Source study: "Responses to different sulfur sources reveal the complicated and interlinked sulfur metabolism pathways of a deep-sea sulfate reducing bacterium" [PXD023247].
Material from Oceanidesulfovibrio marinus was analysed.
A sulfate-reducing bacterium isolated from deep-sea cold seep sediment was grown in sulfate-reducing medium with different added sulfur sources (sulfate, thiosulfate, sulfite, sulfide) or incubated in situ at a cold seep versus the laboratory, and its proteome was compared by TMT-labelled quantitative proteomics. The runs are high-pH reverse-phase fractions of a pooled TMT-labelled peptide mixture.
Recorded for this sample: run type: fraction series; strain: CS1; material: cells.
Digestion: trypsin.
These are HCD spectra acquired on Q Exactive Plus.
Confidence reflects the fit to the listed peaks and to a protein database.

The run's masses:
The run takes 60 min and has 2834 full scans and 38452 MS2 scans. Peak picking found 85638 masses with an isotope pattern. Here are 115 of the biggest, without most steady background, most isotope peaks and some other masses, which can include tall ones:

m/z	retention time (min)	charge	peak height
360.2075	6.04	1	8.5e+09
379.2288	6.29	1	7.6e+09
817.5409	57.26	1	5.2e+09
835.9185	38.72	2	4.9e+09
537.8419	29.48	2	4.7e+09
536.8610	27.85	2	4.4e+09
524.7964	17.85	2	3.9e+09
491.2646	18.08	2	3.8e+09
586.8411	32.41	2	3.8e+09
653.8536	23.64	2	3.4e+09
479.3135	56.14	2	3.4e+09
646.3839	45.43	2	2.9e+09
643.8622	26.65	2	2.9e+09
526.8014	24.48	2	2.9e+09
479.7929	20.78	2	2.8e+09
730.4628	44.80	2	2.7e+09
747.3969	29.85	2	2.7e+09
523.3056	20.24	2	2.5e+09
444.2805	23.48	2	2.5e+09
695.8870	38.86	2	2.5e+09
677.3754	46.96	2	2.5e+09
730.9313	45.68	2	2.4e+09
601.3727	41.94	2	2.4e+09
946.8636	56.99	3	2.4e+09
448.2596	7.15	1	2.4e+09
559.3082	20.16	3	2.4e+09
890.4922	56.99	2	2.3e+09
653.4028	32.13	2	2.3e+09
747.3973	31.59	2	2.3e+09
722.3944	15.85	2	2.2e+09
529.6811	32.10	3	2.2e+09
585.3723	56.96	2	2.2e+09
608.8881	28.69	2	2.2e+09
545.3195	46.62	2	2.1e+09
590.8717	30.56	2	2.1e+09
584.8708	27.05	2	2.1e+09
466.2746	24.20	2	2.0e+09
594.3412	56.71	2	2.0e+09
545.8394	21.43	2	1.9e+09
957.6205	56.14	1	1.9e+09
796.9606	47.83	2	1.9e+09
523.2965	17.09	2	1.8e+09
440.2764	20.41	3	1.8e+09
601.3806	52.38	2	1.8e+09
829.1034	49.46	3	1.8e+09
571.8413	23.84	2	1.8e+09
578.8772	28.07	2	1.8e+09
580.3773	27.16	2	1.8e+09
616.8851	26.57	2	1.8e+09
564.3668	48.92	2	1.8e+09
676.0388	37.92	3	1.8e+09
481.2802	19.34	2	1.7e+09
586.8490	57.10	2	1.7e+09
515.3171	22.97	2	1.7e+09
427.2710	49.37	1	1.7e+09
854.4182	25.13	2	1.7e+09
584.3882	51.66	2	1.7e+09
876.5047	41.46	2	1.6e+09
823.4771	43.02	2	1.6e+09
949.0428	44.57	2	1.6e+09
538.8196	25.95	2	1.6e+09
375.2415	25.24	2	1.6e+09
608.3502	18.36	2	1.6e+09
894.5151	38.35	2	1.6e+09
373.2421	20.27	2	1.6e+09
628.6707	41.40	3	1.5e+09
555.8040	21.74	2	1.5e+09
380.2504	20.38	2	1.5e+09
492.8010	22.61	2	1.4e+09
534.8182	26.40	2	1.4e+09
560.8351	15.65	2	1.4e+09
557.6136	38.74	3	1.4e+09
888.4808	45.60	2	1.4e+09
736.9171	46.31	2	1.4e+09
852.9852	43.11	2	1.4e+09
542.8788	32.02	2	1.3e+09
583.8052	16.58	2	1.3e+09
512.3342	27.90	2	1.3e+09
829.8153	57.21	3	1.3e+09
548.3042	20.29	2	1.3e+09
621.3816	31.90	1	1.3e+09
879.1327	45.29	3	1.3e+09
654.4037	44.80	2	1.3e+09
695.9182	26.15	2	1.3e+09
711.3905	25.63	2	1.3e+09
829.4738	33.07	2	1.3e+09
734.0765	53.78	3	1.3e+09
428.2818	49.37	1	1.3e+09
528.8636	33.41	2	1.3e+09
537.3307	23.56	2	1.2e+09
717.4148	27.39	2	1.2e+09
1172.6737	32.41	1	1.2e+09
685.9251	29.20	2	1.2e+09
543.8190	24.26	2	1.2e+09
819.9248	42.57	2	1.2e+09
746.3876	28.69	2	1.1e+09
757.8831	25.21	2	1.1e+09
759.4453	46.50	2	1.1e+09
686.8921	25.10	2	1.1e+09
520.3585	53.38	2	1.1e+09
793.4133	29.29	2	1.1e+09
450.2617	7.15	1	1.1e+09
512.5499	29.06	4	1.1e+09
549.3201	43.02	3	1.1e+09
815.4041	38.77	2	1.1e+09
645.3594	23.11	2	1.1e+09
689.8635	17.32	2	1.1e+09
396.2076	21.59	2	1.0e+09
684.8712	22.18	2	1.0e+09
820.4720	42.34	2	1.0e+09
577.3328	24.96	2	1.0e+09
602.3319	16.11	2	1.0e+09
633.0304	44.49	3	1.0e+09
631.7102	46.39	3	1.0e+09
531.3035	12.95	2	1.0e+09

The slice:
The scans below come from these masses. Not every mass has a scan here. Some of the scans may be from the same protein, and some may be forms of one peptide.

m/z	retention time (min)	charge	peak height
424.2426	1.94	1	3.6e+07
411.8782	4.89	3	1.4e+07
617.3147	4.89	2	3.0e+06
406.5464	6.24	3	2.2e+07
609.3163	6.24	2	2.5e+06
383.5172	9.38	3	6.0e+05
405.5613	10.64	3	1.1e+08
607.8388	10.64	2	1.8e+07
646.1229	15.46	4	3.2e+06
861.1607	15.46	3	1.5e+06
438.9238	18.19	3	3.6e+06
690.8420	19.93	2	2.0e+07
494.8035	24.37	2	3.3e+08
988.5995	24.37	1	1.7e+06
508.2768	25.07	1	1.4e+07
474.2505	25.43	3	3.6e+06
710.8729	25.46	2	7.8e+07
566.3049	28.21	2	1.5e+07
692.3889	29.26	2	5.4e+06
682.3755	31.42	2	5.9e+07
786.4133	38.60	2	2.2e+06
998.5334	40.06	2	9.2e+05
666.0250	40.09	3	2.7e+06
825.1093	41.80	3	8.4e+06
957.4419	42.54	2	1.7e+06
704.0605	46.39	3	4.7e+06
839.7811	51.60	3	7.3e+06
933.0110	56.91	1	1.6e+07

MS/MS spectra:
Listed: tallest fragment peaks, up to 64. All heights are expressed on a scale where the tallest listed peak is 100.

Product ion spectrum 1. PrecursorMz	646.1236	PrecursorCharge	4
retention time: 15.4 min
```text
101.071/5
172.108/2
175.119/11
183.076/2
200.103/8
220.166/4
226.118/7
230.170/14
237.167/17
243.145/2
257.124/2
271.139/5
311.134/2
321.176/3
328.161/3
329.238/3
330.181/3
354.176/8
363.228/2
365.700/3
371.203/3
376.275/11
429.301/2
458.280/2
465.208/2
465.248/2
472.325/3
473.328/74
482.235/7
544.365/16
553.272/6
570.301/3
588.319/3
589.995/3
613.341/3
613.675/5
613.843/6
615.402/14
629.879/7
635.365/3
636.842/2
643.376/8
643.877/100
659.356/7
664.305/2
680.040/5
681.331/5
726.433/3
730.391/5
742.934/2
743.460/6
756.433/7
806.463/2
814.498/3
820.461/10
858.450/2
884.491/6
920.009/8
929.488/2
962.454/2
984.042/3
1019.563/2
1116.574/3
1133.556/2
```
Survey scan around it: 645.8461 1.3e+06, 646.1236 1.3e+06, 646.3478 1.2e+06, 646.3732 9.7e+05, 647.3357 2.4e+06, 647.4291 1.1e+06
Peaks accounted for: 376.275 is y1 +K[TMT6plex]; 473.328 is y2 +P; 237.167 is y2^2; 544.365 is y3 +A; 615.402 is y4 +A; 743.460 is y5 +Q; 814.498 is y6 +A; 588.319 is b3 +[TMT6plex]-EQT; 659.356 is b4 +A; 730.391 is b5 +A; 858.450 is b6 +Q; 929.488 is b7 +A; 643.877 is b8^2 +K[TMT6plex]; 756.433 is b10^2 +PQ; 820.461 is b11^2 +Q; 884.491 is b12^2 +Q; 920.009 is b13^2 +A; 984.042 is b14^2 +Q; 1019.563 is b15^2 +A; 726.433 is y5-NH3; 635.365 is b8-NH3^2; 172.108 is internal-AQ-CO; 200.103 is internal-AQ; 226.118 is internal-PQ; 257.124 is internal-QQ; 271.139 is internal-AAQ; 328.161 is internal-QQA; 354.176 is internal-PQQ; 429.301 is internal-AK[TMT6plex]; 482.235 is internal-PQQQ; 553.272 is internal-PQQQA; 681.331 is internal-PQQQAQ; 101.071 is imm Q; 230.170 is tag ion
Possible sequences:
- [TMT6plex]-EQTAAQAK[TMT6plex]PQQQAQAAPK[TMT6plex] - confident

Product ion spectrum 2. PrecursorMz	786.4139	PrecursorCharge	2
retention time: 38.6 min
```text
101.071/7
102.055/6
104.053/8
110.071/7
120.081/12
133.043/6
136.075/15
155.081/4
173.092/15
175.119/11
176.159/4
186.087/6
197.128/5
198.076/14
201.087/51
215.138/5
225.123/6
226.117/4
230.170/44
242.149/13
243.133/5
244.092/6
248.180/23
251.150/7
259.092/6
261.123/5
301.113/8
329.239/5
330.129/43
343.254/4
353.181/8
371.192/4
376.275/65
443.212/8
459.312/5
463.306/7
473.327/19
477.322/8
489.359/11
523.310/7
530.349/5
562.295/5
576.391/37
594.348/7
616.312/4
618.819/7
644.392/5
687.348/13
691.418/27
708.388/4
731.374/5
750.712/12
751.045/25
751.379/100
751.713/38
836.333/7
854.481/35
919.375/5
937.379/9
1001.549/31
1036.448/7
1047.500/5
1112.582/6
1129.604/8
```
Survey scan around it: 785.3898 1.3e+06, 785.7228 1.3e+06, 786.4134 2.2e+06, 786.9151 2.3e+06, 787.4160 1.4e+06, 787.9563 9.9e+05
Peaks accounted for: 376.275 is y1 +K[TMT6plex]; 489.359 is y2 +L; 576.391 is y3 +S; 691.418 is y4 +D; 854.481 is y5 +Y; 1001.549 is y6 +F; 1129.604 is y7 +Q; 201.087 is b2 +AE; 330.129 is b3 +E; 443.212 is b4 +L; 1112.582 is y7-NH3; 173.092 is a2; 215.138 is internal-EL-CO; 225.123 is internal-EL-H2O; 242.149 is internal-LQ; 243.133 is internal-EL; 259.092 is internal-EE; 353.181 is internal-ELQ-H2O; 371.192 is internal-ELQ; 101.071 is imm Q; 102.055 is imm E; 120.081 is imm F; 136.075 is imm Y; 230.170 is tag ion
Possible sequences:
- AEELQFYDSLK[TMT6plex] - confident

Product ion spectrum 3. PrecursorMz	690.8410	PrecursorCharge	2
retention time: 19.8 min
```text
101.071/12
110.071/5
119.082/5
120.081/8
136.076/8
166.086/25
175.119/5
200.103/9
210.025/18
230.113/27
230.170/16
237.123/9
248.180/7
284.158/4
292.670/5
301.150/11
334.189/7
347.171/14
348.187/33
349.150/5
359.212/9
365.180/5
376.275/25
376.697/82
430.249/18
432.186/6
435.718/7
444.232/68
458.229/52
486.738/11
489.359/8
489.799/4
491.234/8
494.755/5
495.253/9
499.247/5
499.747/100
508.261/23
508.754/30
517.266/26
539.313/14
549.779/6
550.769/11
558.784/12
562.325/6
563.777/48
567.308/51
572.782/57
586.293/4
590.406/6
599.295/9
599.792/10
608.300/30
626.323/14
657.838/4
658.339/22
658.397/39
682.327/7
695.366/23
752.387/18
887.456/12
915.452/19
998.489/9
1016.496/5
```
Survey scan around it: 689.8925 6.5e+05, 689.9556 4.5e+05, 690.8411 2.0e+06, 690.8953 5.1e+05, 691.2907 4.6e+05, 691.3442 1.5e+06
Peaks accounted for: 166.086 is y1 +F; 237.123 is y2 +A; 365.180 is y3 +Q; 359.212 is b1 +[TMT6plex]-E; 430.249 is b2 +A; 567.308 is b3 +H; 695.366 is b4 +Q; 752.387 is b5 +G; 376.697 is b5^2; 915.452 is b6 +Y; 458.229 is b6^2; 1016.496 is b7 +T; 508.754 is b7^2; 572.782 is b8^2 +Q; 608.300 is b9^2 +A; 347.171 is y3-H2O; 998.489 is b7-H2O; 499.747 is b7-H2O^2; 563.777 is b8-H2O^2; 599.295 is b9-H2O^2; 599.792 is b9-NH3^2; 539.313 is a3; 887.456 is a6; 682.327 is prec-NH3^2; 200.103 is internal-QA; 230.113 is internal-TQ; 301.150 is internal-TQA; 349.150 is internal-QGY; 101.071 is imm Q; 110.071 is imm H; 120.081 is imm F; 136.076 is imm Y; 230.170 is tag ion
Possible sequences:
- [TMT6plex]-EAHQGYTQAF - confident

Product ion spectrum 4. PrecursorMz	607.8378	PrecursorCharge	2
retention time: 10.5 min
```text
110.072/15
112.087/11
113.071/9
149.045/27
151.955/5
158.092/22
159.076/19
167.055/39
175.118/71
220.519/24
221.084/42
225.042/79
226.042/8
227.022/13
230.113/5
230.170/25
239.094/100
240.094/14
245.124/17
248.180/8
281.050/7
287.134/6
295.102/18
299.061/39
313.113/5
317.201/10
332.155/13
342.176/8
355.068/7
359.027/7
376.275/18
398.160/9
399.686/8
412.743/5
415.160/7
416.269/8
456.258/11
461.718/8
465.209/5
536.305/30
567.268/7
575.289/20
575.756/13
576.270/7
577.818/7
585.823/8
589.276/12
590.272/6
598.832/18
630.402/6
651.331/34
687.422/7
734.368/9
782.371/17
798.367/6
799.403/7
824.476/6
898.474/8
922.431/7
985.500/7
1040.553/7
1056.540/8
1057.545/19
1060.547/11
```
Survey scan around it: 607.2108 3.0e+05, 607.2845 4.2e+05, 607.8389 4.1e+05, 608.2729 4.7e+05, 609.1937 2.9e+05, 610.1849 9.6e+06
Peaks accounted for: 175.118 is y1 +R; 799.403 is y7; 898.474 is y8 +V; 317.201 is b1 +[TMT6plex]-S; 416.269 is b2 +V; 630.402 is b4 +LT; 687.422 is b5 +G; 824.476 is b6 +H; 412.743 is b6^2; 456.258 is b7^2 +S; 1040.553 is b8 +E; 158.092 is y1-NH3; 287.134 is y2-NH3; 782.371 is y7-NH3; 598.832 is prec-H2O^2; 110.072 is imm H; 112.087 is imm R-NH3; 230.170 is tag ion
Possible sequences:
- [TMT6plex]-SVLTGHSER - confident

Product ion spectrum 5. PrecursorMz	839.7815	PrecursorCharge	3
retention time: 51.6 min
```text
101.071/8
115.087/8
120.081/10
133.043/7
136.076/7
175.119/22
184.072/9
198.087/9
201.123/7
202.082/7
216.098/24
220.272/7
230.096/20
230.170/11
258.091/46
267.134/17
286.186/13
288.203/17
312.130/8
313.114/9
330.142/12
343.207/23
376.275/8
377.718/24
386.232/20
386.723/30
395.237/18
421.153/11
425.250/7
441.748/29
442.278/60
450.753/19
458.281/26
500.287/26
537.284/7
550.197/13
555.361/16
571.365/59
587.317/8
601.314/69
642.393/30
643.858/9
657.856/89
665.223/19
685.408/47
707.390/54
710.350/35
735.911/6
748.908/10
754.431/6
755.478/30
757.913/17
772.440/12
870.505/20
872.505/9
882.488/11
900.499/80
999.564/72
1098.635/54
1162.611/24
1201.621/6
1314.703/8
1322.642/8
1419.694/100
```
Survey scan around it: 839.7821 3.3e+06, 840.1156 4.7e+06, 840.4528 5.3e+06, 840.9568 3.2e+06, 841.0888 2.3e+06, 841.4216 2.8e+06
Peaks accounted for: 175.119 is y1 +R; 442.278 is y4 +PAV; 555.361 is y5 +L; 642.393 is y6 +S; 755.478 is y7 +L; 870.505 is y8 +D; 1162.611 is y10 +YE; 1322.642 is y11 +C[Carbamidomethyl]; 1419.694 is y12 +P; 710.350 is y12^2; 458.281 is b2 +[TMT6plex]-DL; 571.365 is b3 +I; 685.408 is b4 +N; 772.440 is b5 +S; 900.499 is b6 +Q; 999.564 is b7 +V; 1098.635 is b8 +V; 425.250 is y4-NH3; 754.431 is b5-H2O; 882.488 is b6-H2O; 872.505 is a6; 184.072 is internal-NS-H2O; 198.087 is internal-SQ-H2O; 201.123 is internal-LS; 202.082 is internal-NS; 216.098 is internal-SQ; 230.096 is internal-PC[Carbamidomethyl]-CO; 258.091 is internal-PC[Carbamidomethyl]; 312.130 is internal-NSQ-H2O; 330.142 is internal-NSQ; 421.153 is internal-PC[Carbamidomethyl]Y; 550.197 is internal-PC[Carbamidomethyl]YE; 665.223 is internal-PC[Carbamidomethyl]YED; 101.071 is imm Q; 133.043 is imm C(cam); 136.076 is imm Y; 230.170 is tag ion
Possible sequences:
- [TMT6plex]-DLINSQVVPC[Carbamidomethyl]YEDLSLPAVR - probable

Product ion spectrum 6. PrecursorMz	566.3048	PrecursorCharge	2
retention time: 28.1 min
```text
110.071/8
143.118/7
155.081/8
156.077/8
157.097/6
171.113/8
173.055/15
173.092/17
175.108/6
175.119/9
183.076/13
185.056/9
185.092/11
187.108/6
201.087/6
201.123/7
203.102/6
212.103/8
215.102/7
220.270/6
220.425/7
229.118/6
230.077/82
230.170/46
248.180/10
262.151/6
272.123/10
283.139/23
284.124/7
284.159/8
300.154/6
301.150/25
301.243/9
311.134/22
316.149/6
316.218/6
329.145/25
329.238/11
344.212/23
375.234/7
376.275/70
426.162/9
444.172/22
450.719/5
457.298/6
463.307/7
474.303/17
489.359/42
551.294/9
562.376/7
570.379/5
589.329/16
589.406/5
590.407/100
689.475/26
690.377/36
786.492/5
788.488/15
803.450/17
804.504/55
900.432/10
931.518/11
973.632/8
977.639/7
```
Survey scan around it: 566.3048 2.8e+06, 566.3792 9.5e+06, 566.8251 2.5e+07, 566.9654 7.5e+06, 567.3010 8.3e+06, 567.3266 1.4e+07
Peaks accounted for: 175.119 is y1 +R; 262.151 is y2 +S; 375.234 is y3 +L; 474.303 is y4 +V; 589.329 is y5 +D; 690.377 is y6 +T; 931.518 is y9 +GAL; 201.087 is b2 +EA; 329.145 is b4 +GA; 183.076 is b2-H2O; 311.134 is b4-H2O; 173.092 is a2; 301.150 is a4
Possible sequences:
- EAGALTDVLSR - confident

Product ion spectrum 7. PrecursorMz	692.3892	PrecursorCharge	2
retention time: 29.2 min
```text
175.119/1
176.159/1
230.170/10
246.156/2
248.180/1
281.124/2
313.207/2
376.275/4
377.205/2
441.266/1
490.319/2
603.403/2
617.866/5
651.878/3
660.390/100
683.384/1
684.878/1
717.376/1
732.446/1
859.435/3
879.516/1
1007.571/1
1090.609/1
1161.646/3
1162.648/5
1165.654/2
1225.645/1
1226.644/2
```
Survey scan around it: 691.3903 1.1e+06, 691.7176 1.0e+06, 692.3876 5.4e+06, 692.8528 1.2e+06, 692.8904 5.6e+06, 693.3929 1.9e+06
Peaks accounted for: 376.275 is y1 +K[TMT6plex]; 490.319 is y2 +N; 603.403 is y3 +L; 732.446 is y4 +E; 879.516 is y5 +F; 1007.571 is y6 +Q; 377.205 is b1 +[TMT6plex]-M[Oxidation]; 441.266 is b2-CH4SO; 717.376 is b4-CH4SO; 660.390 is prec-CH4SO^2; 683.384 is prec-H2O^2; 230.170 is tag ion
Possible sequences:
- [TMT6plex]-M[Oxidation]QFELNK[TMT6plex] - probable

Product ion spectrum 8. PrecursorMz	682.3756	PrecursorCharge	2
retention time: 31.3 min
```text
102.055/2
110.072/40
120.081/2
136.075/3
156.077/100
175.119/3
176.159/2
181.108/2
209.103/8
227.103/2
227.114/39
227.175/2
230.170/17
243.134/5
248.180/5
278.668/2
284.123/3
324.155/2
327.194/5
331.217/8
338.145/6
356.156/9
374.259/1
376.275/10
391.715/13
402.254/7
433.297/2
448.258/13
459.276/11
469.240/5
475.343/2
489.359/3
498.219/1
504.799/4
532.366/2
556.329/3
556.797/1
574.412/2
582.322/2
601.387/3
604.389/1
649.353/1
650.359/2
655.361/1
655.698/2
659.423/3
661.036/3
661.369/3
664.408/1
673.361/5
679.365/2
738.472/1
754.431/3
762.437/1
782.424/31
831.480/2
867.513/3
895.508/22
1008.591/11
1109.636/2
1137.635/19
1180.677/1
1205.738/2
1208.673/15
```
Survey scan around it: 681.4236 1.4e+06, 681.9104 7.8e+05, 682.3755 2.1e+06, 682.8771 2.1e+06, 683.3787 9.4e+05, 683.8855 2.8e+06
Peaks accounted for: 156.077 is y1 +H; 227.114 is y2 +A; 356.156 is y3 +E; 469.240 is y4 +L; 582.322 is y5 +I; 331.217 is b1 +[TMT6plex]-T; 402.254 is b2 +A; 459.276 is b3 +G; 556.329 is b4 +P; 782.424 is b6 +PE; 895.508 is b7 +I; 1008.591 is b8 +L; 1137.635 is b9 +E; 1208.673 is b10 +A; 209.103 is y2-H2O; 338.145 is y3-H2O; 374.259 is a2; 754.431 is a6; 867.513 is a7; 1109.636 is a9; 1180.677 is a10; 227.103 is internal-PE; 227.175 is internal-IL; 243.134 is internal-EI; 324.155 is internal-PPE; 679.365 is internal-PPEILE; 102.055 is imm E; 110.072 is imm H; 230.170 is tag ion
Possible sequences:
- [TMT6plex]-TAGPPEILEAH - confident

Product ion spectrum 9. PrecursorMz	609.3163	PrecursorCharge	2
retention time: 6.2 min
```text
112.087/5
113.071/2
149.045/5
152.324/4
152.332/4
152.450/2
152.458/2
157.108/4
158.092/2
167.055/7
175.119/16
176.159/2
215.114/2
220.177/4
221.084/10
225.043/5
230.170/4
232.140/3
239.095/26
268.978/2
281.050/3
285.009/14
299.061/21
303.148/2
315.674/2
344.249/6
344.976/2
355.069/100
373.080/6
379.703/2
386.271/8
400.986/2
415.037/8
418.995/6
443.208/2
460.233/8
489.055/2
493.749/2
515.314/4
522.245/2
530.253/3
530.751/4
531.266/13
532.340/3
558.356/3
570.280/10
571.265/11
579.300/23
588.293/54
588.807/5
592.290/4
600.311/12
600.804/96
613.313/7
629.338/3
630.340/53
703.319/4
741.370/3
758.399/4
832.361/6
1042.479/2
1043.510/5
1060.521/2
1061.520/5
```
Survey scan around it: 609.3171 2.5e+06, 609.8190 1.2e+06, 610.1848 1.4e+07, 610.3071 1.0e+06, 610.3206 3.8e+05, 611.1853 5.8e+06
Peaks accounted for: 175.119 is y1 +R; 232.140 is y2 +G; 460.233 is y4 +PM; 588.293 is y5 +Q; 703.319 is y6 +D; 832.361 is y7 +E; 386.271 is b1 +[TMT6plex]-R; 515.314 is b2 +E; 630.340 is b3 +D; 758.399 is b4 +Q; 379.703 is b4^2; 493.749 is b6^2 +PM; 1043.510 is b7 +G; 157.108 is y1-H2O; 158.092 is y1-NH3; 215.114 is y2-NH3; 443.208 is y4-NH3; 571.265 is y5-NH3; 613.313 is b3-NH3; 741.370 is b4-NH3; 600.311 is prec-H2O^2; 600.804 is prec-NH3^2; 112.087 is imm R-NH3; 230.170 is tag ion
Possible sequences:
- [TMT6plex]-REDQPMGR - confident

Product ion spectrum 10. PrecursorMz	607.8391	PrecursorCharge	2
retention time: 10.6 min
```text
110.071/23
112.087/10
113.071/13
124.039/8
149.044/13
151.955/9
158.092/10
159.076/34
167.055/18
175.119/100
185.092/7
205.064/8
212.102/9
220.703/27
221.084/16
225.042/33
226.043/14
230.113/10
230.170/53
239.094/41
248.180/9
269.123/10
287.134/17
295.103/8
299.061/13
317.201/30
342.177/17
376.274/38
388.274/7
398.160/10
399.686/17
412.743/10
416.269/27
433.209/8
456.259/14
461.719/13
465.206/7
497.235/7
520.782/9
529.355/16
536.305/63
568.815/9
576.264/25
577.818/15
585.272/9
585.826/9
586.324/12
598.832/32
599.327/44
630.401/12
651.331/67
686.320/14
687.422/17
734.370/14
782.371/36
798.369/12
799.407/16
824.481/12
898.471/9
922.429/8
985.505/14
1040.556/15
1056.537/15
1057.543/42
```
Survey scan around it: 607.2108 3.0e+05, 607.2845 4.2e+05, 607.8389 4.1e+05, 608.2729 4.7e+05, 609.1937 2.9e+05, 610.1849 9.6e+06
The same precursor as scan 4 and at about the same time. Shared peaks include scan 4's b5, b6, b6^2, b7^2, b8, y1, y7 and y8.
Peaks accounted for: 175.119 is y1 +R; 585.272 is y5; 686.320 is y6 +T; 799.407 is y7 +L; 898.471 is y8 +V; 317.201 is b1 +[TMT6plex]-S; 416.269 is b2 +V; 529.355 is b3 +L; 630.401 is b4 +T; 687.422 is b5 +G; 824.481 is b6 +H; 412.743 is b6^2; 456.259 is b7^2 +S; 1040.556 is b8 +E; 520.782 is b8^2; 158.092 is y1-NH3; 287.134 is y2-NH3; 782.371 is y7-NH3; 388.274 is a2; 598.832 is prec-H2O^2; 599.327 is prec-NH3^2; 110.071 is imm H; 112.087 is imm R-NH3; 230.170 is tag ion
Possible sequences:
- [TMT6plex]-SVLTGHSER - confident

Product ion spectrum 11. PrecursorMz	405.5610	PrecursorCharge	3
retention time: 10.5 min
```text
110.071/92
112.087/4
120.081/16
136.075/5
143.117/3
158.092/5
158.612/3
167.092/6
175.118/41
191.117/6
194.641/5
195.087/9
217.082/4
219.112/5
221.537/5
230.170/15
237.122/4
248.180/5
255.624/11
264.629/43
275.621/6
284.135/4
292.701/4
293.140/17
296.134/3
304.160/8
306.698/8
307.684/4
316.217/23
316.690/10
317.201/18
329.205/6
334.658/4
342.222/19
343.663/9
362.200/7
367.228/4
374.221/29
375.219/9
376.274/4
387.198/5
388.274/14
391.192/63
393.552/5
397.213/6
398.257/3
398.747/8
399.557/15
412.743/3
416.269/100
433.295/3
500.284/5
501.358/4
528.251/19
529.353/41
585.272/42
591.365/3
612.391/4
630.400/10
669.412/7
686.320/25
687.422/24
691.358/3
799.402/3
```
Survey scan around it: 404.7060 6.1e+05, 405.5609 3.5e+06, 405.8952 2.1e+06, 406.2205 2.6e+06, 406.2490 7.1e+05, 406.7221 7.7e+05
The same neutral mass as scan 4, at another charge and at about the same time. The peaks in common include scan 4's b1, b2, b4, b5, b6^2, y1 and y7.
Peaks accounted for: 175.118 is y1 +R; 304.160 is y2 +E; 391.192 is y3 +S; 528.251 is y4 +H; 264.629 is y4^2; 585.272 is y5 +G; 293.140 is y5^2; 686.320 is y6 +T; 343.663 is y6^2; 799.402 is y7 +L; 317.201 is b1 +[TMT6plex]-S; 416.269 is b2 +V; 529.353 is b3 +L; 630.400 is b4 +T; 687.422 is b5 +G; 412.743 is b6^2 +H; 158.092 is y1-NH3; 255.624 is y4-H2O^2; 284.135 is y5-H2O^2; 334.658 is y6-H2O^2; 398.257 is b2-H2O; 612.391 is b4-H2O; 669.412 is b5-H2O; 388.274 is a2; 501.358 is a3; 399.557 is prec-H2O^3; 167.092 is internal-GH-CO; 195.087 is internal-GH; 217.082 is internal-SE; 296.134 is internal-TGH; 110.071 is imm H; 112.087 is imm R-NH3; 230.170 is tag ion
Possible sequences:
- [TMT6plex]-SVLTGHSER - confident

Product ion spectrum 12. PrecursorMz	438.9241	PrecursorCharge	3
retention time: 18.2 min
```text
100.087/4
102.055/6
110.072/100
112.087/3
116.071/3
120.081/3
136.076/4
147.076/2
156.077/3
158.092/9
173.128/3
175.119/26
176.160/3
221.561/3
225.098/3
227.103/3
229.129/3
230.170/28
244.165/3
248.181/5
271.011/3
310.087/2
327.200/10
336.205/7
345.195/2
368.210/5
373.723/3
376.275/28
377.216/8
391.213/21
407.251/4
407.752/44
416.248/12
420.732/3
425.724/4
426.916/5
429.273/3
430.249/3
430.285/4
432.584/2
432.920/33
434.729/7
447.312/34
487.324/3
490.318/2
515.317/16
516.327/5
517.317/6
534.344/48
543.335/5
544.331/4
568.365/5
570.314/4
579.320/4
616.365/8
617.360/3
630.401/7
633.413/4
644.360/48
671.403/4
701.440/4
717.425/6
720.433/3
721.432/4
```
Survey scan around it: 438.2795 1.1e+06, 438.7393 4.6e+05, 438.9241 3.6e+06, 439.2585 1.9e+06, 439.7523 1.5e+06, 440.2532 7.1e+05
Peaks accounted for: 376.275 is y1 +K[TMT6plex]; 447.312 is y2 +A; 534.344 is y3 +S; 671.403 is y4 +H; 336.205 is y4^2; 416.248 is b1 +[TMT6plex]-W; 515.317 is b2 +V; 644.360 is b3 +E; 391.213 is b4^2 +H; 434.729 is b5^2 +S; 430.285 is y2-NH3; 517.317 is y3-NH3; 327.200 is y4-H2O^2; 425.724 is b5-H2O^2; 487.324 is a2; 616.365 is a3; 432.920 is prec-H2O^3; 225.098 is internal-HS; 102.055 is imm E; 110.072 is imm H; 230.170 is tag ion
Possible sequences:
- [TMT6plex]-WVEHSAK[TMT6plex] - confident

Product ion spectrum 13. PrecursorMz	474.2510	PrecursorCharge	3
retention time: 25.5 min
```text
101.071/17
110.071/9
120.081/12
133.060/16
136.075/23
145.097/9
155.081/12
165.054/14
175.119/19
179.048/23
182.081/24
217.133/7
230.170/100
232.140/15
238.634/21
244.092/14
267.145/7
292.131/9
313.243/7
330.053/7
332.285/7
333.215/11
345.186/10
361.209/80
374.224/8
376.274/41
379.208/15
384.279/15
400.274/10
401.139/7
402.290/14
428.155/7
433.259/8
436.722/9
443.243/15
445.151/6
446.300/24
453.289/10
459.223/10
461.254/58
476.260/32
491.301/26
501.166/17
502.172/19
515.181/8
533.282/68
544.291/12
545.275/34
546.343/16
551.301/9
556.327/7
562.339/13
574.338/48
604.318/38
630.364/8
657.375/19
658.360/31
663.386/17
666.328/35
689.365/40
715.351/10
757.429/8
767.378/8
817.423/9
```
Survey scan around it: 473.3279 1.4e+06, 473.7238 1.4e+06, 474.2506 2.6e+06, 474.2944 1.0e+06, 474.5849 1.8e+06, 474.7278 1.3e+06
Peaks accounted for: 175.119 is y1 +R; 232.140 is y2 +G; 379.208 is y3 +F; 476.260 is y4 +P; 238.634 is y4^2; 533.282 is y5 +G; 267.145 is y5^2; 604.318 is y6 +A; 374.224 is b2 +[TMT6plex]-GS; 461.254 is b3 +S; 574.338 is b4 +L; 689.365 is b5 +D; 817.423 is b6 +Q; 715.351 is y7-NH3; 443.243 is b3-H2O; 556.327 is b4-H2O; 433.259 is a3; 546.343 is a4; 101.071 is imm Q; 120.081 is imm F; 230.170 is tag ion
Possible sequences:
- [TMT6plex]-GSSLDQAGPFGR - confident

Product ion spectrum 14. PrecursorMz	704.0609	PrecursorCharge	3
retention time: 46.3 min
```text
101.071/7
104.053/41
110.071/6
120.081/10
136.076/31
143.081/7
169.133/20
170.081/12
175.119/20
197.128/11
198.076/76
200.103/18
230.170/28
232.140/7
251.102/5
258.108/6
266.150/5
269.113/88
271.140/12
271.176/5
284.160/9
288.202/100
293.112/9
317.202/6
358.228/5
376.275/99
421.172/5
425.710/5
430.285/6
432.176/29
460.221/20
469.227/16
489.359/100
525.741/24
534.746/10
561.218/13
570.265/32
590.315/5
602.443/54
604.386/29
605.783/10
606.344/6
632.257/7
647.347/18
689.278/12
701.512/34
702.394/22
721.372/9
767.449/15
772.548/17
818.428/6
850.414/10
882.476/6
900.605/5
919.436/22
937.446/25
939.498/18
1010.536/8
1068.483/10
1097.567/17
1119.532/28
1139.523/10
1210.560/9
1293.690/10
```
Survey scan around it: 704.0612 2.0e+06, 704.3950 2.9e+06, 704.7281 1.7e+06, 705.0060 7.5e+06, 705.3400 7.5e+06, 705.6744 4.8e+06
Peaks accounted for: 376.275 is y1 +K[TMT6plex]; 489.359 is y2 +I; 602.443 is y3 +I; 701.512 is y4 +V; 772.548 is y5 +A; 900.605 is y6 +Q; 358.228 is b2 +[TMT6plex]-GA; 606.344 is b4 +TF; 721.372 is b5 +D; 850.414 is b6 +E; 937.446 is b7 +S; 1068.483 is b8 +M; 1139.523 is b9 +A; 1210.560 is b10 +A; 919.436 is b7-H2O; 271.140 is internal-AAQ; 101.071 is imm Q; 104.053 is imm M; 120.081 is imm F; 230.170 is tag ion
Possible sequences:
- [TMT6plex]-GATFDESMAAQAVIIK[TMT6plex] - confident
Likely also present: [TMT6plex]-SIC[Carbamidomethyl]DLWDLR (2+), giving 175.119 is y1; 288.202 is y2; 430.285 is b2; 590.315 is b3; 702.394 is y5; 818.428 is b5; 1119.532 is b7

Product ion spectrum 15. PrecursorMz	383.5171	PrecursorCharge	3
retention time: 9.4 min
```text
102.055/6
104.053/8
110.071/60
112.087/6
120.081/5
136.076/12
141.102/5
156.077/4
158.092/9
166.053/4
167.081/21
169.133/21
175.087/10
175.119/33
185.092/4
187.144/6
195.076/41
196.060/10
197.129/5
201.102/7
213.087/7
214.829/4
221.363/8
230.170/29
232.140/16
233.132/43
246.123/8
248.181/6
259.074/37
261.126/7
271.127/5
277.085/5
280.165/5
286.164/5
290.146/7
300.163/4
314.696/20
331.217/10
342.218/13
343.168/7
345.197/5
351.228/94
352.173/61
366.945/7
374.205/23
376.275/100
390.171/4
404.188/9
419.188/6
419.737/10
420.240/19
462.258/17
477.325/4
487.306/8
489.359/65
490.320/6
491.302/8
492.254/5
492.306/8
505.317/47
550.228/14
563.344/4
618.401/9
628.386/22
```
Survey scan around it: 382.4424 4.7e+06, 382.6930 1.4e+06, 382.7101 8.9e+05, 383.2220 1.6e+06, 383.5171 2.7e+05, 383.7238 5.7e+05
Peaks accounted for: 175.119 is y1 +R; 290.146 is y2 +D; 419.188 is y3 +E; 550.228 is y4 +M; 331.217 is b1 +[TMT6plex]-T; 462.258 is b2 +M; 300.163 is b3^2 +H; 158.092 is y1-NH3; 102.055 is imm E; 104.053 is imm M; 110.071 is imm H; 112.087 is imm R-NH3; 230.170 is tag ion
Possible sequences:
- [TMT6plex]-TMHMEDR - likely

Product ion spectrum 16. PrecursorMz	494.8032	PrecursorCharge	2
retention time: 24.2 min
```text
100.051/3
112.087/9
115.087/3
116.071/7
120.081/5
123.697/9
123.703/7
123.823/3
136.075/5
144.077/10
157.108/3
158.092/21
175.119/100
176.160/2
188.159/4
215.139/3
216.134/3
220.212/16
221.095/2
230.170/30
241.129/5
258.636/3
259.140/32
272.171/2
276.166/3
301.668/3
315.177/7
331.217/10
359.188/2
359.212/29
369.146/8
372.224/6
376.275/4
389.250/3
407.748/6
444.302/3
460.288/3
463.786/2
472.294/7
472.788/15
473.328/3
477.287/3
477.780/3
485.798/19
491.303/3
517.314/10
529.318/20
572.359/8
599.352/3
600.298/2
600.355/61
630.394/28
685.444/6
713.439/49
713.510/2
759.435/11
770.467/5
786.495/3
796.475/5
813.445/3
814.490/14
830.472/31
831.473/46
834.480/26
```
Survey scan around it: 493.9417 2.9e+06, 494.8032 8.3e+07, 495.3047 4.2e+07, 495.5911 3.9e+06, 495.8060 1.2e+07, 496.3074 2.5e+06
Peaks accounted for: 175.119 is y1 +R; 276.166 is y2 +T; 389.250 is y3 +L; 460.288 is y4 +A; 517.314 is y5 +G; 630.394 is y6 +L; 359.212 is b1 +[TMT6plex]-E; 472.294 is b2 +L; 529.318 is b3 +G; 600.355 is b4 +A; 713.439 is b5 +L; 814.490 is b6 +T; 157.108 is y1-H2O; 158.092 is y1-NH3; 259.140 is y2-NH3; 372.224 is y3-NH3; 796.475 is b6-H2O; 331.217 is a1; 444.302 is a2; 572.359 is a4; 685.444 is a5; 786.495 is a6; 485.798 is prec-H2O^2; 215.139 is internal-LT; 112.087 is imm R-NH3; 230.170 is tag ion
Possible sequences:
- [TMT6plex]-ELGALTR - confident

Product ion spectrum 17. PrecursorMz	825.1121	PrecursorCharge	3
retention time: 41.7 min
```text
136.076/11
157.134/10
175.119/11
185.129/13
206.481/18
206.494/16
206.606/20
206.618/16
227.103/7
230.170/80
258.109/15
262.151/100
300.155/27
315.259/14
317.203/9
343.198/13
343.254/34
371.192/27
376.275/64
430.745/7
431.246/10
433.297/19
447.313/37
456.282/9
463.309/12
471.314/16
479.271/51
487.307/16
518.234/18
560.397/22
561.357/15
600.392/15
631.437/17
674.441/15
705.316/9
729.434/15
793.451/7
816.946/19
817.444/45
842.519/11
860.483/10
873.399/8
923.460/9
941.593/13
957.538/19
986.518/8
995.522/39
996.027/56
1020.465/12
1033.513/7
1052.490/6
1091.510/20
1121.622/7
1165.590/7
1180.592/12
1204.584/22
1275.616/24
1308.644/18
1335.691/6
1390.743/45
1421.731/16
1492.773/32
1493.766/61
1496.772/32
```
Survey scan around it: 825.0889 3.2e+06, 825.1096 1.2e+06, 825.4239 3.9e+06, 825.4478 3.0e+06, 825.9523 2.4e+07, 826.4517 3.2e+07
Peaks accounted for: 376.275 is y1 +K[TMT6plex]; 463.309 is y2 +S; 860.483 is y5 +PNW; 430.745 is y5^2; 957.538 is y6 +P; 479.271 is y6^2; 995.522 is y16^2; 185.129 is b2 +LA; 300.155 is b3 +D; 371.192 is b4 +A; 986.518 is y16-H2O^2; 157.134 is a2; 343.198 is a4; 258.109 is internal-ADA; 518.234 is internal-PPGEH; 230.170 is tag ion; 996.027 is y16^2 iso1
Possible sequences:
- LADALPPGEHPVAFTPPNWSK[TMT6plex] - probable

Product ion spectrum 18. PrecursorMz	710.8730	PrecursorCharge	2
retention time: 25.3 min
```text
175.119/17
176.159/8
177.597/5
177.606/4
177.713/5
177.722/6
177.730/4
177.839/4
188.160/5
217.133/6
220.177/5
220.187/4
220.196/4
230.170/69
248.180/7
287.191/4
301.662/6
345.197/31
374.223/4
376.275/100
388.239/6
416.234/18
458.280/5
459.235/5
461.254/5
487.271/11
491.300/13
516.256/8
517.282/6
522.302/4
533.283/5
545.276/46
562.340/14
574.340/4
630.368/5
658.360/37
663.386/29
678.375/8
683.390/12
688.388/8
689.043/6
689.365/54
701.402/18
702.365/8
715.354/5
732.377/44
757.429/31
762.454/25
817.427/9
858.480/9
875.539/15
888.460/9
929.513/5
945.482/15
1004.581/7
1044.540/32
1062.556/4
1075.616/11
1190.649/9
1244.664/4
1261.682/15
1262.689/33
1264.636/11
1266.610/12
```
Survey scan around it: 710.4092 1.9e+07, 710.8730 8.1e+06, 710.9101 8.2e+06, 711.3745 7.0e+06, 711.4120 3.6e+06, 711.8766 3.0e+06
Same neutral mass as scan 13, in a different charge state and at about the same time. The peaks in common include that scan's b2, b3, b4, b5, b6, y1 and y5.
Peaks accounted for: 175.119 is y1 +R; 533.283 is y5; 732.377 is y7 +QA; 287.191 is b1 +[TMT6plex]-G; 374.223 is b2 +S; 461.254 is b3 +S; 574.340 is b4 +L; 689.365 is b5 +D; 817.427 is b6 +Q; 888.460 is b7 +A; 945.482 is b8 +G; 459.235 is y4-NH3; 516.256 is y5-NH3; 715.354 is y7-NH3; 702.365 is prec-NH3^2; 230.170 is tag ion
Possible sequences:
- [TMT6plex]-GSSLDQAGPFGR - confident

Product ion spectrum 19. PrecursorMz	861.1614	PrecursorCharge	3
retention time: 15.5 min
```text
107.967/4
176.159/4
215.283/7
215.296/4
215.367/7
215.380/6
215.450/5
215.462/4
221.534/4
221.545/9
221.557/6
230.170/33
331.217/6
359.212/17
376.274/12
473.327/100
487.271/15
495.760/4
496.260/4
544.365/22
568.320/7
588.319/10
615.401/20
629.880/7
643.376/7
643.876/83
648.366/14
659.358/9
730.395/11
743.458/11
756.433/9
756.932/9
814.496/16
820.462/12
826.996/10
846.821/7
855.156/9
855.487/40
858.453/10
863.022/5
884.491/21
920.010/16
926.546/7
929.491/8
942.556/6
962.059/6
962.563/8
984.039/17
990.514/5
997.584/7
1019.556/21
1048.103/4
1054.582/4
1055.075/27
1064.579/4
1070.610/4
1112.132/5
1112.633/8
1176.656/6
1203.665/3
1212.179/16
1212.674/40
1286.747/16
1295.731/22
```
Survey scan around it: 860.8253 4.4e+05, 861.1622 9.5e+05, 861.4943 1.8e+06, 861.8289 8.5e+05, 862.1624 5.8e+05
The same neutral mass as scan 1, in a different charge state and at about the same time. The peaks in common include scan 1's b14^2, b15^2, y1, y2, y3, y4, y5 and y6.
Peaks accounted for: 376.274 is y1 +K[TMT6plex]; 473.327 is y2 +P; 544.365 is y3 +A; 615.401 is y4 +A; 743.458 is y5 +Q; 814.496 is y6 +A; 942.556 is y7 +Q; 1070.610 is y8 +Q; 1295.731 is y10 +PQ; 648.366 is y10^2; 826.996 is y11^2 +K[TMT6plex]; 926.546 is y13^2 +QA; 962.059 is y14^2 +A; 997.584 is y15^2 +A; 1048.103 is y16^2 +T; 1112.132 is y17^2 +Q; 359.212 is b1 +[TMT6plex]-E; 487.271 is b2 +Q; 588.319 is b3 +T; 659.358 is b4 +A; 730.395 is b5 +A; 858.453 is b6 +Q; 929.491 is b7 +A; 1286.747 is b8 +K[TMT6plex]; 643.876 is b8^2; 756.433 is b10^2 +PQ; 820.462 is b11^2 +Q; 884.491 is b12^2 +Q; 920.010 is b13^2 +A; 984.039 is b14^2 +Q; 1019.556 is b15^2 +A; 1055.075 is b16^2 +A; 331.217 is a1; 855.156 is prec-H2O^3; 855.487 is prec-NH3^3; 230.170 is tag ion; 756.932 is b10^2 iso1; 962.563 is y14^2 iso1; 1112.633 is y17^2 iso1
Possible sequences:
- [TMT6plex]-EQTAAQAK[TMT6plex]PQQQAQAAPK[TMT6plex] - confident

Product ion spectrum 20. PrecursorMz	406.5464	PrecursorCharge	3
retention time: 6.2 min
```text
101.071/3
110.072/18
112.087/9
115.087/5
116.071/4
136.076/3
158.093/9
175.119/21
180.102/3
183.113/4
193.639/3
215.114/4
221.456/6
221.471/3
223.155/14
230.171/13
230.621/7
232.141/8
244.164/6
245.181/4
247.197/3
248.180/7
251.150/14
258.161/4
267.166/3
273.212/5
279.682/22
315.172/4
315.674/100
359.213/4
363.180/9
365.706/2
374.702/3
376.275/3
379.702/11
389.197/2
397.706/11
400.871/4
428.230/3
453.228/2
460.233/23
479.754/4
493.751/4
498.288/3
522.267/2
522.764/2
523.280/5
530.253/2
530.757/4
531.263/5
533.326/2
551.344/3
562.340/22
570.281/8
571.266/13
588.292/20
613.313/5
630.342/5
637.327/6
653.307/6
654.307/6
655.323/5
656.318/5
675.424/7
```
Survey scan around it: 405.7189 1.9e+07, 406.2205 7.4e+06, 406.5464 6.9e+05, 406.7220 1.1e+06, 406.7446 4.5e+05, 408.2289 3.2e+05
Same neutral mass as scan 9, at another charge and at about the same time. Shared peaks include scan 9's b3, b4^2, b6^2, y1, y2, y4 and y5.
Peaks accounted for: 175.119 is y1 +R; 232.141 is y2 +G; 363.180 is y3 +M; 460.233 is y4 +P; 230.621 is y4^2; 588.292 is y5 +Q; 193.639 is b1^2 +[TMT6plex]-R; 258.161 is b2^2 +E; 630.342 is b3 +D; 315.674 is b3^2; 379.702 is b4^2 +Q; 428.230 is b5^2 +P; 493.751 is b6^2 +M; 158.093 is y1-NH3; 215.114 is y2-NH3; 571.266 is y5-NH3; 498.288 is b2-NH3; 613.313 is b3-NH3; 400.871 is prec-NH3^3; 101.071 is imm Q; 112.087 is imm R-NH3; 230.171 is tag ion
Possible sequences:
- [TMT6plex]-REDQPMGR - confident

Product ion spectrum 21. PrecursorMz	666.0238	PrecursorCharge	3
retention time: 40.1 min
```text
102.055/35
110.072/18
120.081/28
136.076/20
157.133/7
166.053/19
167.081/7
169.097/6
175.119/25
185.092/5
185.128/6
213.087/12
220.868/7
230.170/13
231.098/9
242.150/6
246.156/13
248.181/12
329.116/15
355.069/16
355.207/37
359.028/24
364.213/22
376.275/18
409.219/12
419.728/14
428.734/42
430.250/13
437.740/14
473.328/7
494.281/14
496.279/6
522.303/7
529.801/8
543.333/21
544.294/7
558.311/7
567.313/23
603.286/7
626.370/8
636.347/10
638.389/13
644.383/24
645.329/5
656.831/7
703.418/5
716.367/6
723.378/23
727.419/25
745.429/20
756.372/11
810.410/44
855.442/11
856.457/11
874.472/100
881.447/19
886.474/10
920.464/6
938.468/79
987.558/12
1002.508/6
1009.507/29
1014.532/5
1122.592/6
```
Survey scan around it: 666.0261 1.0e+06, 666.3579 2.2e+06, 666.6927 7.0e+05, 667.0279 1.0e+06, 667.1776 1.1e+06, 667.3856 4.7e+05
Peaks accounted for: 175.119 is y1 +R; 246.156 is y2 +A; 409.219 is y3 +Y; 522.303 is y4 +L; 636.347 is y5 +N; 723.378 is y6 +S; 810.410 is y7 +S; 881.447 is y8 +A; 938.468 is y9 +G; 1009.507 is y10 +A; 1122.592 is y11 +L; 430.250 is b2 +[TMT6plex]-EA; 543.333 is b3 +L; 644.383 is b4 +T; 745.429 is b5 +T; 874.472 is b6 +E; 987.558 is b7 +L; 920.464 is y9-H2O; 626.370 is b4-H2O; 727.419 is b5-H2O; 856.457 is b6-H2O; 157.133 is internal-AL-CO; 185.128 is internal-AL; 213.087 is internal-TE-H2O; 231.098 is internal-TE; 242.150 is internal-LAG; 102.055 is imm E; 136.076 is imm Y; 230.170 is tag ion
Possible sequences:
- [TMT6plex]-EALTTELAGASSNLYAR - confident

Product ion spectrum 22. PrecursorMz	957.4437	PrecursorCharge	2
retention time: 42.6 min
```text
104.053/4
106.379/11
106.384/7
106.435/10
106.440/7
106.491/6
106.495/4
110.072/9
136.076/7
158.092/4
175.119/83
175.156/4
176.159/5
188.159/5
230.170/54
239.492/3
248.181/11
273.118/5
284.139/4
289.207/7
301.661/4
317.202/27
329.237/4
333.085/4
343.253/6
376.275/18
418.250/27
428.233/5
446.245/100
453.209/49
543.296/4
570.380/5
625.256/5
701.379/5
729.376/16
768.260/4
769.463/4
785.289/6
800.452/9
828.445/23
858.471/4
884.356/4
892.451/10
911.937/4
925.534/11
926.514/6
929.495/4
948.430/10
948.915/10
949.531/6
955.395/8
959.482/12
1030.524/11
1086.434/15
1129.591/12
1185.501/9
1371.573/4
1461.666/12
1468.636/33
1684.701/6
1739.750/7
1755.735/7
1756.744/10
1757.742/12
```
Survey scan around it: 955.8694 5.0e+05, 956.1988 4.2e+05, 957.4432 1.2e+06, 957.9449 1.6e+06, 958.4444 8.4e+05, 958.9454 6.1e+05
Peaks accounted for: 175.119 is y1 +R; 453.209 is y3 +YD; 625.256 is y5 +GD; 785.289 is y6 +C[Carbamidomethyl]; 884.356 is y7 +V; 955.395 is y8 +A; 1086.434 is y9 +M; 1185.501 is y10 +V; 1371.573 is y11 +W; 1468.636 is y12 +P; 317.202 is b1 +[TMT6plex]-S; 446.245 is b2 +E; 543.296 is b3 +P; 729.376 is b4 +W; 828.445 is b5 +V; 959.482 is b6 +M; 1030.524 is b7 +A; 1129.591 is b8 +V; 1461.666 is b11 +C[Carbamidomethyl]GD; 1739.750 is b13 +YD; 158.092 is y1-NH3; 273.118 is y2-NH3; 768.260 is y6-NH3; 428.233 is b2-H2O; 289.207 is a1; 418.250 is a2; 701.379 is a4; 800.452 is a5; 948.430 is prec-H2O^2; 284.139 is internal-PW; 333.085 is internal-C[Carbamidomethyl]GD; 104.053 is imm M; 136.076 is imm Y; 230.170 is tag ion
Possible sequences:
- [TMT6plex]-SEPWVMAVC[Carbamidomethyl]GDYDR - confident

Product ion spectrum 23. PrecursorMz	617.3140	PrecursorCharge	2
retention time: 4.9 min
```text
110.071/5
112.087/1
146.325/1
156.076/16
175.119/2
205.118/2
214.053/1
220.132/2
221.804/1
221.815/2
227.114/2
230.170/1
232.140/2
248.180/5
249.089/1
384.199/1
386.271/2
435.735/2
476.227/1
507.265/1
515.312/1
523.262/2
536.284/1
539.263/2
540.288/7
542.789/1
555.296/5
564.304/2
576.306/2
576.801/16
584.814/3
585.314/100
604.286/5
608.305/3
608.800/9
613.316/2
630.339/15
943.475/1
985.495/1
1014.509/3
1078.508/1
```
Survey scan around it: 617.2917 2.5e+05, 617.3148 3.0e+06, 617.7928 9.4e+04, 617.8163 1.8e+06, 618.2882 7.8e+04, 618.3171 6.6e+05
Compared with scan 9, this peptide measures about 16.00 Da heavier. Shared peaks include that scan's b1, b2, b3, y1 and y2. Shifted by that mass: scan 9's y4 to 476.227, y5 to 604.286.
Peaks accounted for: 175.119 is y1 +R; 232.140 is y2 +G; 476.227 is y4 +PM[Oxidation]; 604.286 is y5 +Q; 386.271 is b1 +[TMT6plex]-R; 515.312 is b2 +E; 630.339 is b3 +D; 540.288 is y5-CH4SO; 613.316 is b3-NH3; 585.314 is prec-CH4SO^2; 608.305 is prec-H2O^2; 608.800 is prec-NH3^2; 112.087 is imm R-NH3; 230.170 is tag ion
Possible sequences:
- [TMT6plex]-REDQPM[Oxidation]GR - confident

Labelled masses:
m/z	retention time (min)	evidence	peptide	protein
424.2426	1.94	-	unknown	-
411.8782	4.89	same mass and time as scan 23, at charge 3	[TMT6plex]-REDQPM[Oxidation]GR	Insulinase family protein (A0ABX6NDZ7)
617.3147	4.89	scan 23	[TMT6plex]-REDQPM[Oxidation]GR	Insulinase family protein (A0ABX6NDZ7)
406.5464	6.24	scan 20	[TMT6plex]-REDQPMGR	Insulinase family protein (A0ABX6NDZ7)
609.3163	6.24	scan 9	[TMT6plex]-REDQPMGR	Insulinase family protein (A0ABX6NDZ7)
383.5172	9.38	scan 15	[TMT6plex]-TMHMEDR (uncertain)	Insulinase family protein (A0ABX6NDZ7), if the peptide is right
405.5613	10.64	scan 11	[TMT6plex]-SVLTGHSER	tpiA
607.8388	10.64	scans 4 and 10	[TMT6plex]-SVLTGHSER	tpiA
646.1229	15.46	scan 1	[TMT6plex]-EQTAAQAK[TMT6plex]PQQQAQAAPK[TMT6plex]	SPOR domain-containing protein (A0A6P1ZHC5)
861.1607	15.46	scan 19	[TMT6plex]-EQTAAQAK[TMT6plex]PQQQAQAAPK[TMT6plex]	SPOR domain-containing protein (A0A6P1ZHC5)
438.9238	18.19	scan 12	[TMT6plex]-WVEHSAK[TMT6plex]	Spermidine synthase (A0ABX6NGE9)
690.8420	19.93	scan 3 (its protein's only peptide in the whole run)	[TMT6plex]-EAHQGYTQAF	Uncharacterized protein (A0A6P1ZCB0) (rests on one peptide)
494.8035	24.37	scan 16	[TMT6plex]-ELGALTR	Insulinase family protein (A0ABX6NDZ7)
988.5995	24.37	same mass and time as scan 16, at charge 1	[TMT6plex]-ELGALTR	Insulinase family protein (A0ABX6NDZ7)
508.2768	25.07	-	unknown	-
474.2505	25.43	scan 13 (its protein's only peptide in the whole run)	[TMT6plex]-GSSLDQAGPFGR	gatA (rests on one peptide)
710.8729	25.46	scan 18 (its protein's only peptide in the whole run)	[TMT6plex]-GSSLDQAGPFGR	gatA (rests on one peptide)
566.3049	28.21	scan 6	EAGALTDVLSR	tpiA
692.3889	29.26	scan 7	[TMT6plex]-M[Oxidation]QFELNK[TMT6plex]	SPOR domain-containing protein (A0A6P1ZHC5)
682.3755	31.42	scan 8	[TMT6plex]-TAGPPEILEAH	tpiA
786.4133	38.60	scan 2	AEELQFYDSLK[TMT6plex]	SPOR domain-containing protein (A0A6P1ZHC5)
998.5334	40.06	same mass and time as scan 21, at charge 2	[TMT6plex]-EALTTELAGASSNLYAR	Spermidine synthase (A0ABX6NGE9)
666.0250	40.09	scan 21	[TMT6plex]-EALTTELAGASSNLYAR	Spermidine synthase (A0ABX6NGE9)
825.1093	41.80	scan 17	LADALPPGEHPVAFTPPNWSK[TMT6plex]	Insulinase family protein (A0ABX6NDZ7)
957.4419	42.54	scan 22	[TMT6plex]-SEPWVMAVC[Carbamidomethyl]GDYDR	Insulinase family protein (A0ABX6NDZ7)
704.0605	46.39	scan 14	[TMT6plex]-GATFDESMAAQAVIIK[TMT6plex]	ABC transporter substrate-binding protein (A0ABX6NLX7)
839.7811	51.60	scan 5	[TMT6plex]-DLINSQVVPC[Carbamidomethyl]YEDLSLPAVR	ABC transporter substrate-binding protein (A0ABX6NLX7)
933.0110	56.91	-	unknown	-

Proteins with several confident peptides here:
- Scans 1, 2, 7 and 19: 3 peptides of SPOR domain-containing protein (DQK91_08270, A0A6P1ZHC5). These scans cover residues 1-7, 84-94 and 113-130 of its 283 residues.
- Scans 4, 6, 8, 10 and 11: 3 peptides of Triosephosphate isomerase (tpiA, A0ABX6NBZ8). These scans cover residues 91-99, 136-146 and 179-189 of its 250 residues.
- Scans 5 and 14: 2 peptides of ABC transporter substrate-binding protein (E8L03_19960, A0ABX6NLX7). These scans cover residues 224-239 and 296-315 of its 424 residues.
- Scans 9, 16, 17, 20, 22 and 23: 4 peptides of Insulinase family protein (E8L03_07705, A0ABX6NDZ7). These scans cover residues 626-633, 658-664, 676-689 and 699-719 of its 901 residues. Scan 15 may belong here too.
- Scans 12 and 21: 2 peptides of Spermidine synthase (E8L03_12515, A0ABX6NGE9). These scans cover residues 355-371 and 690-696 of its 833 residues.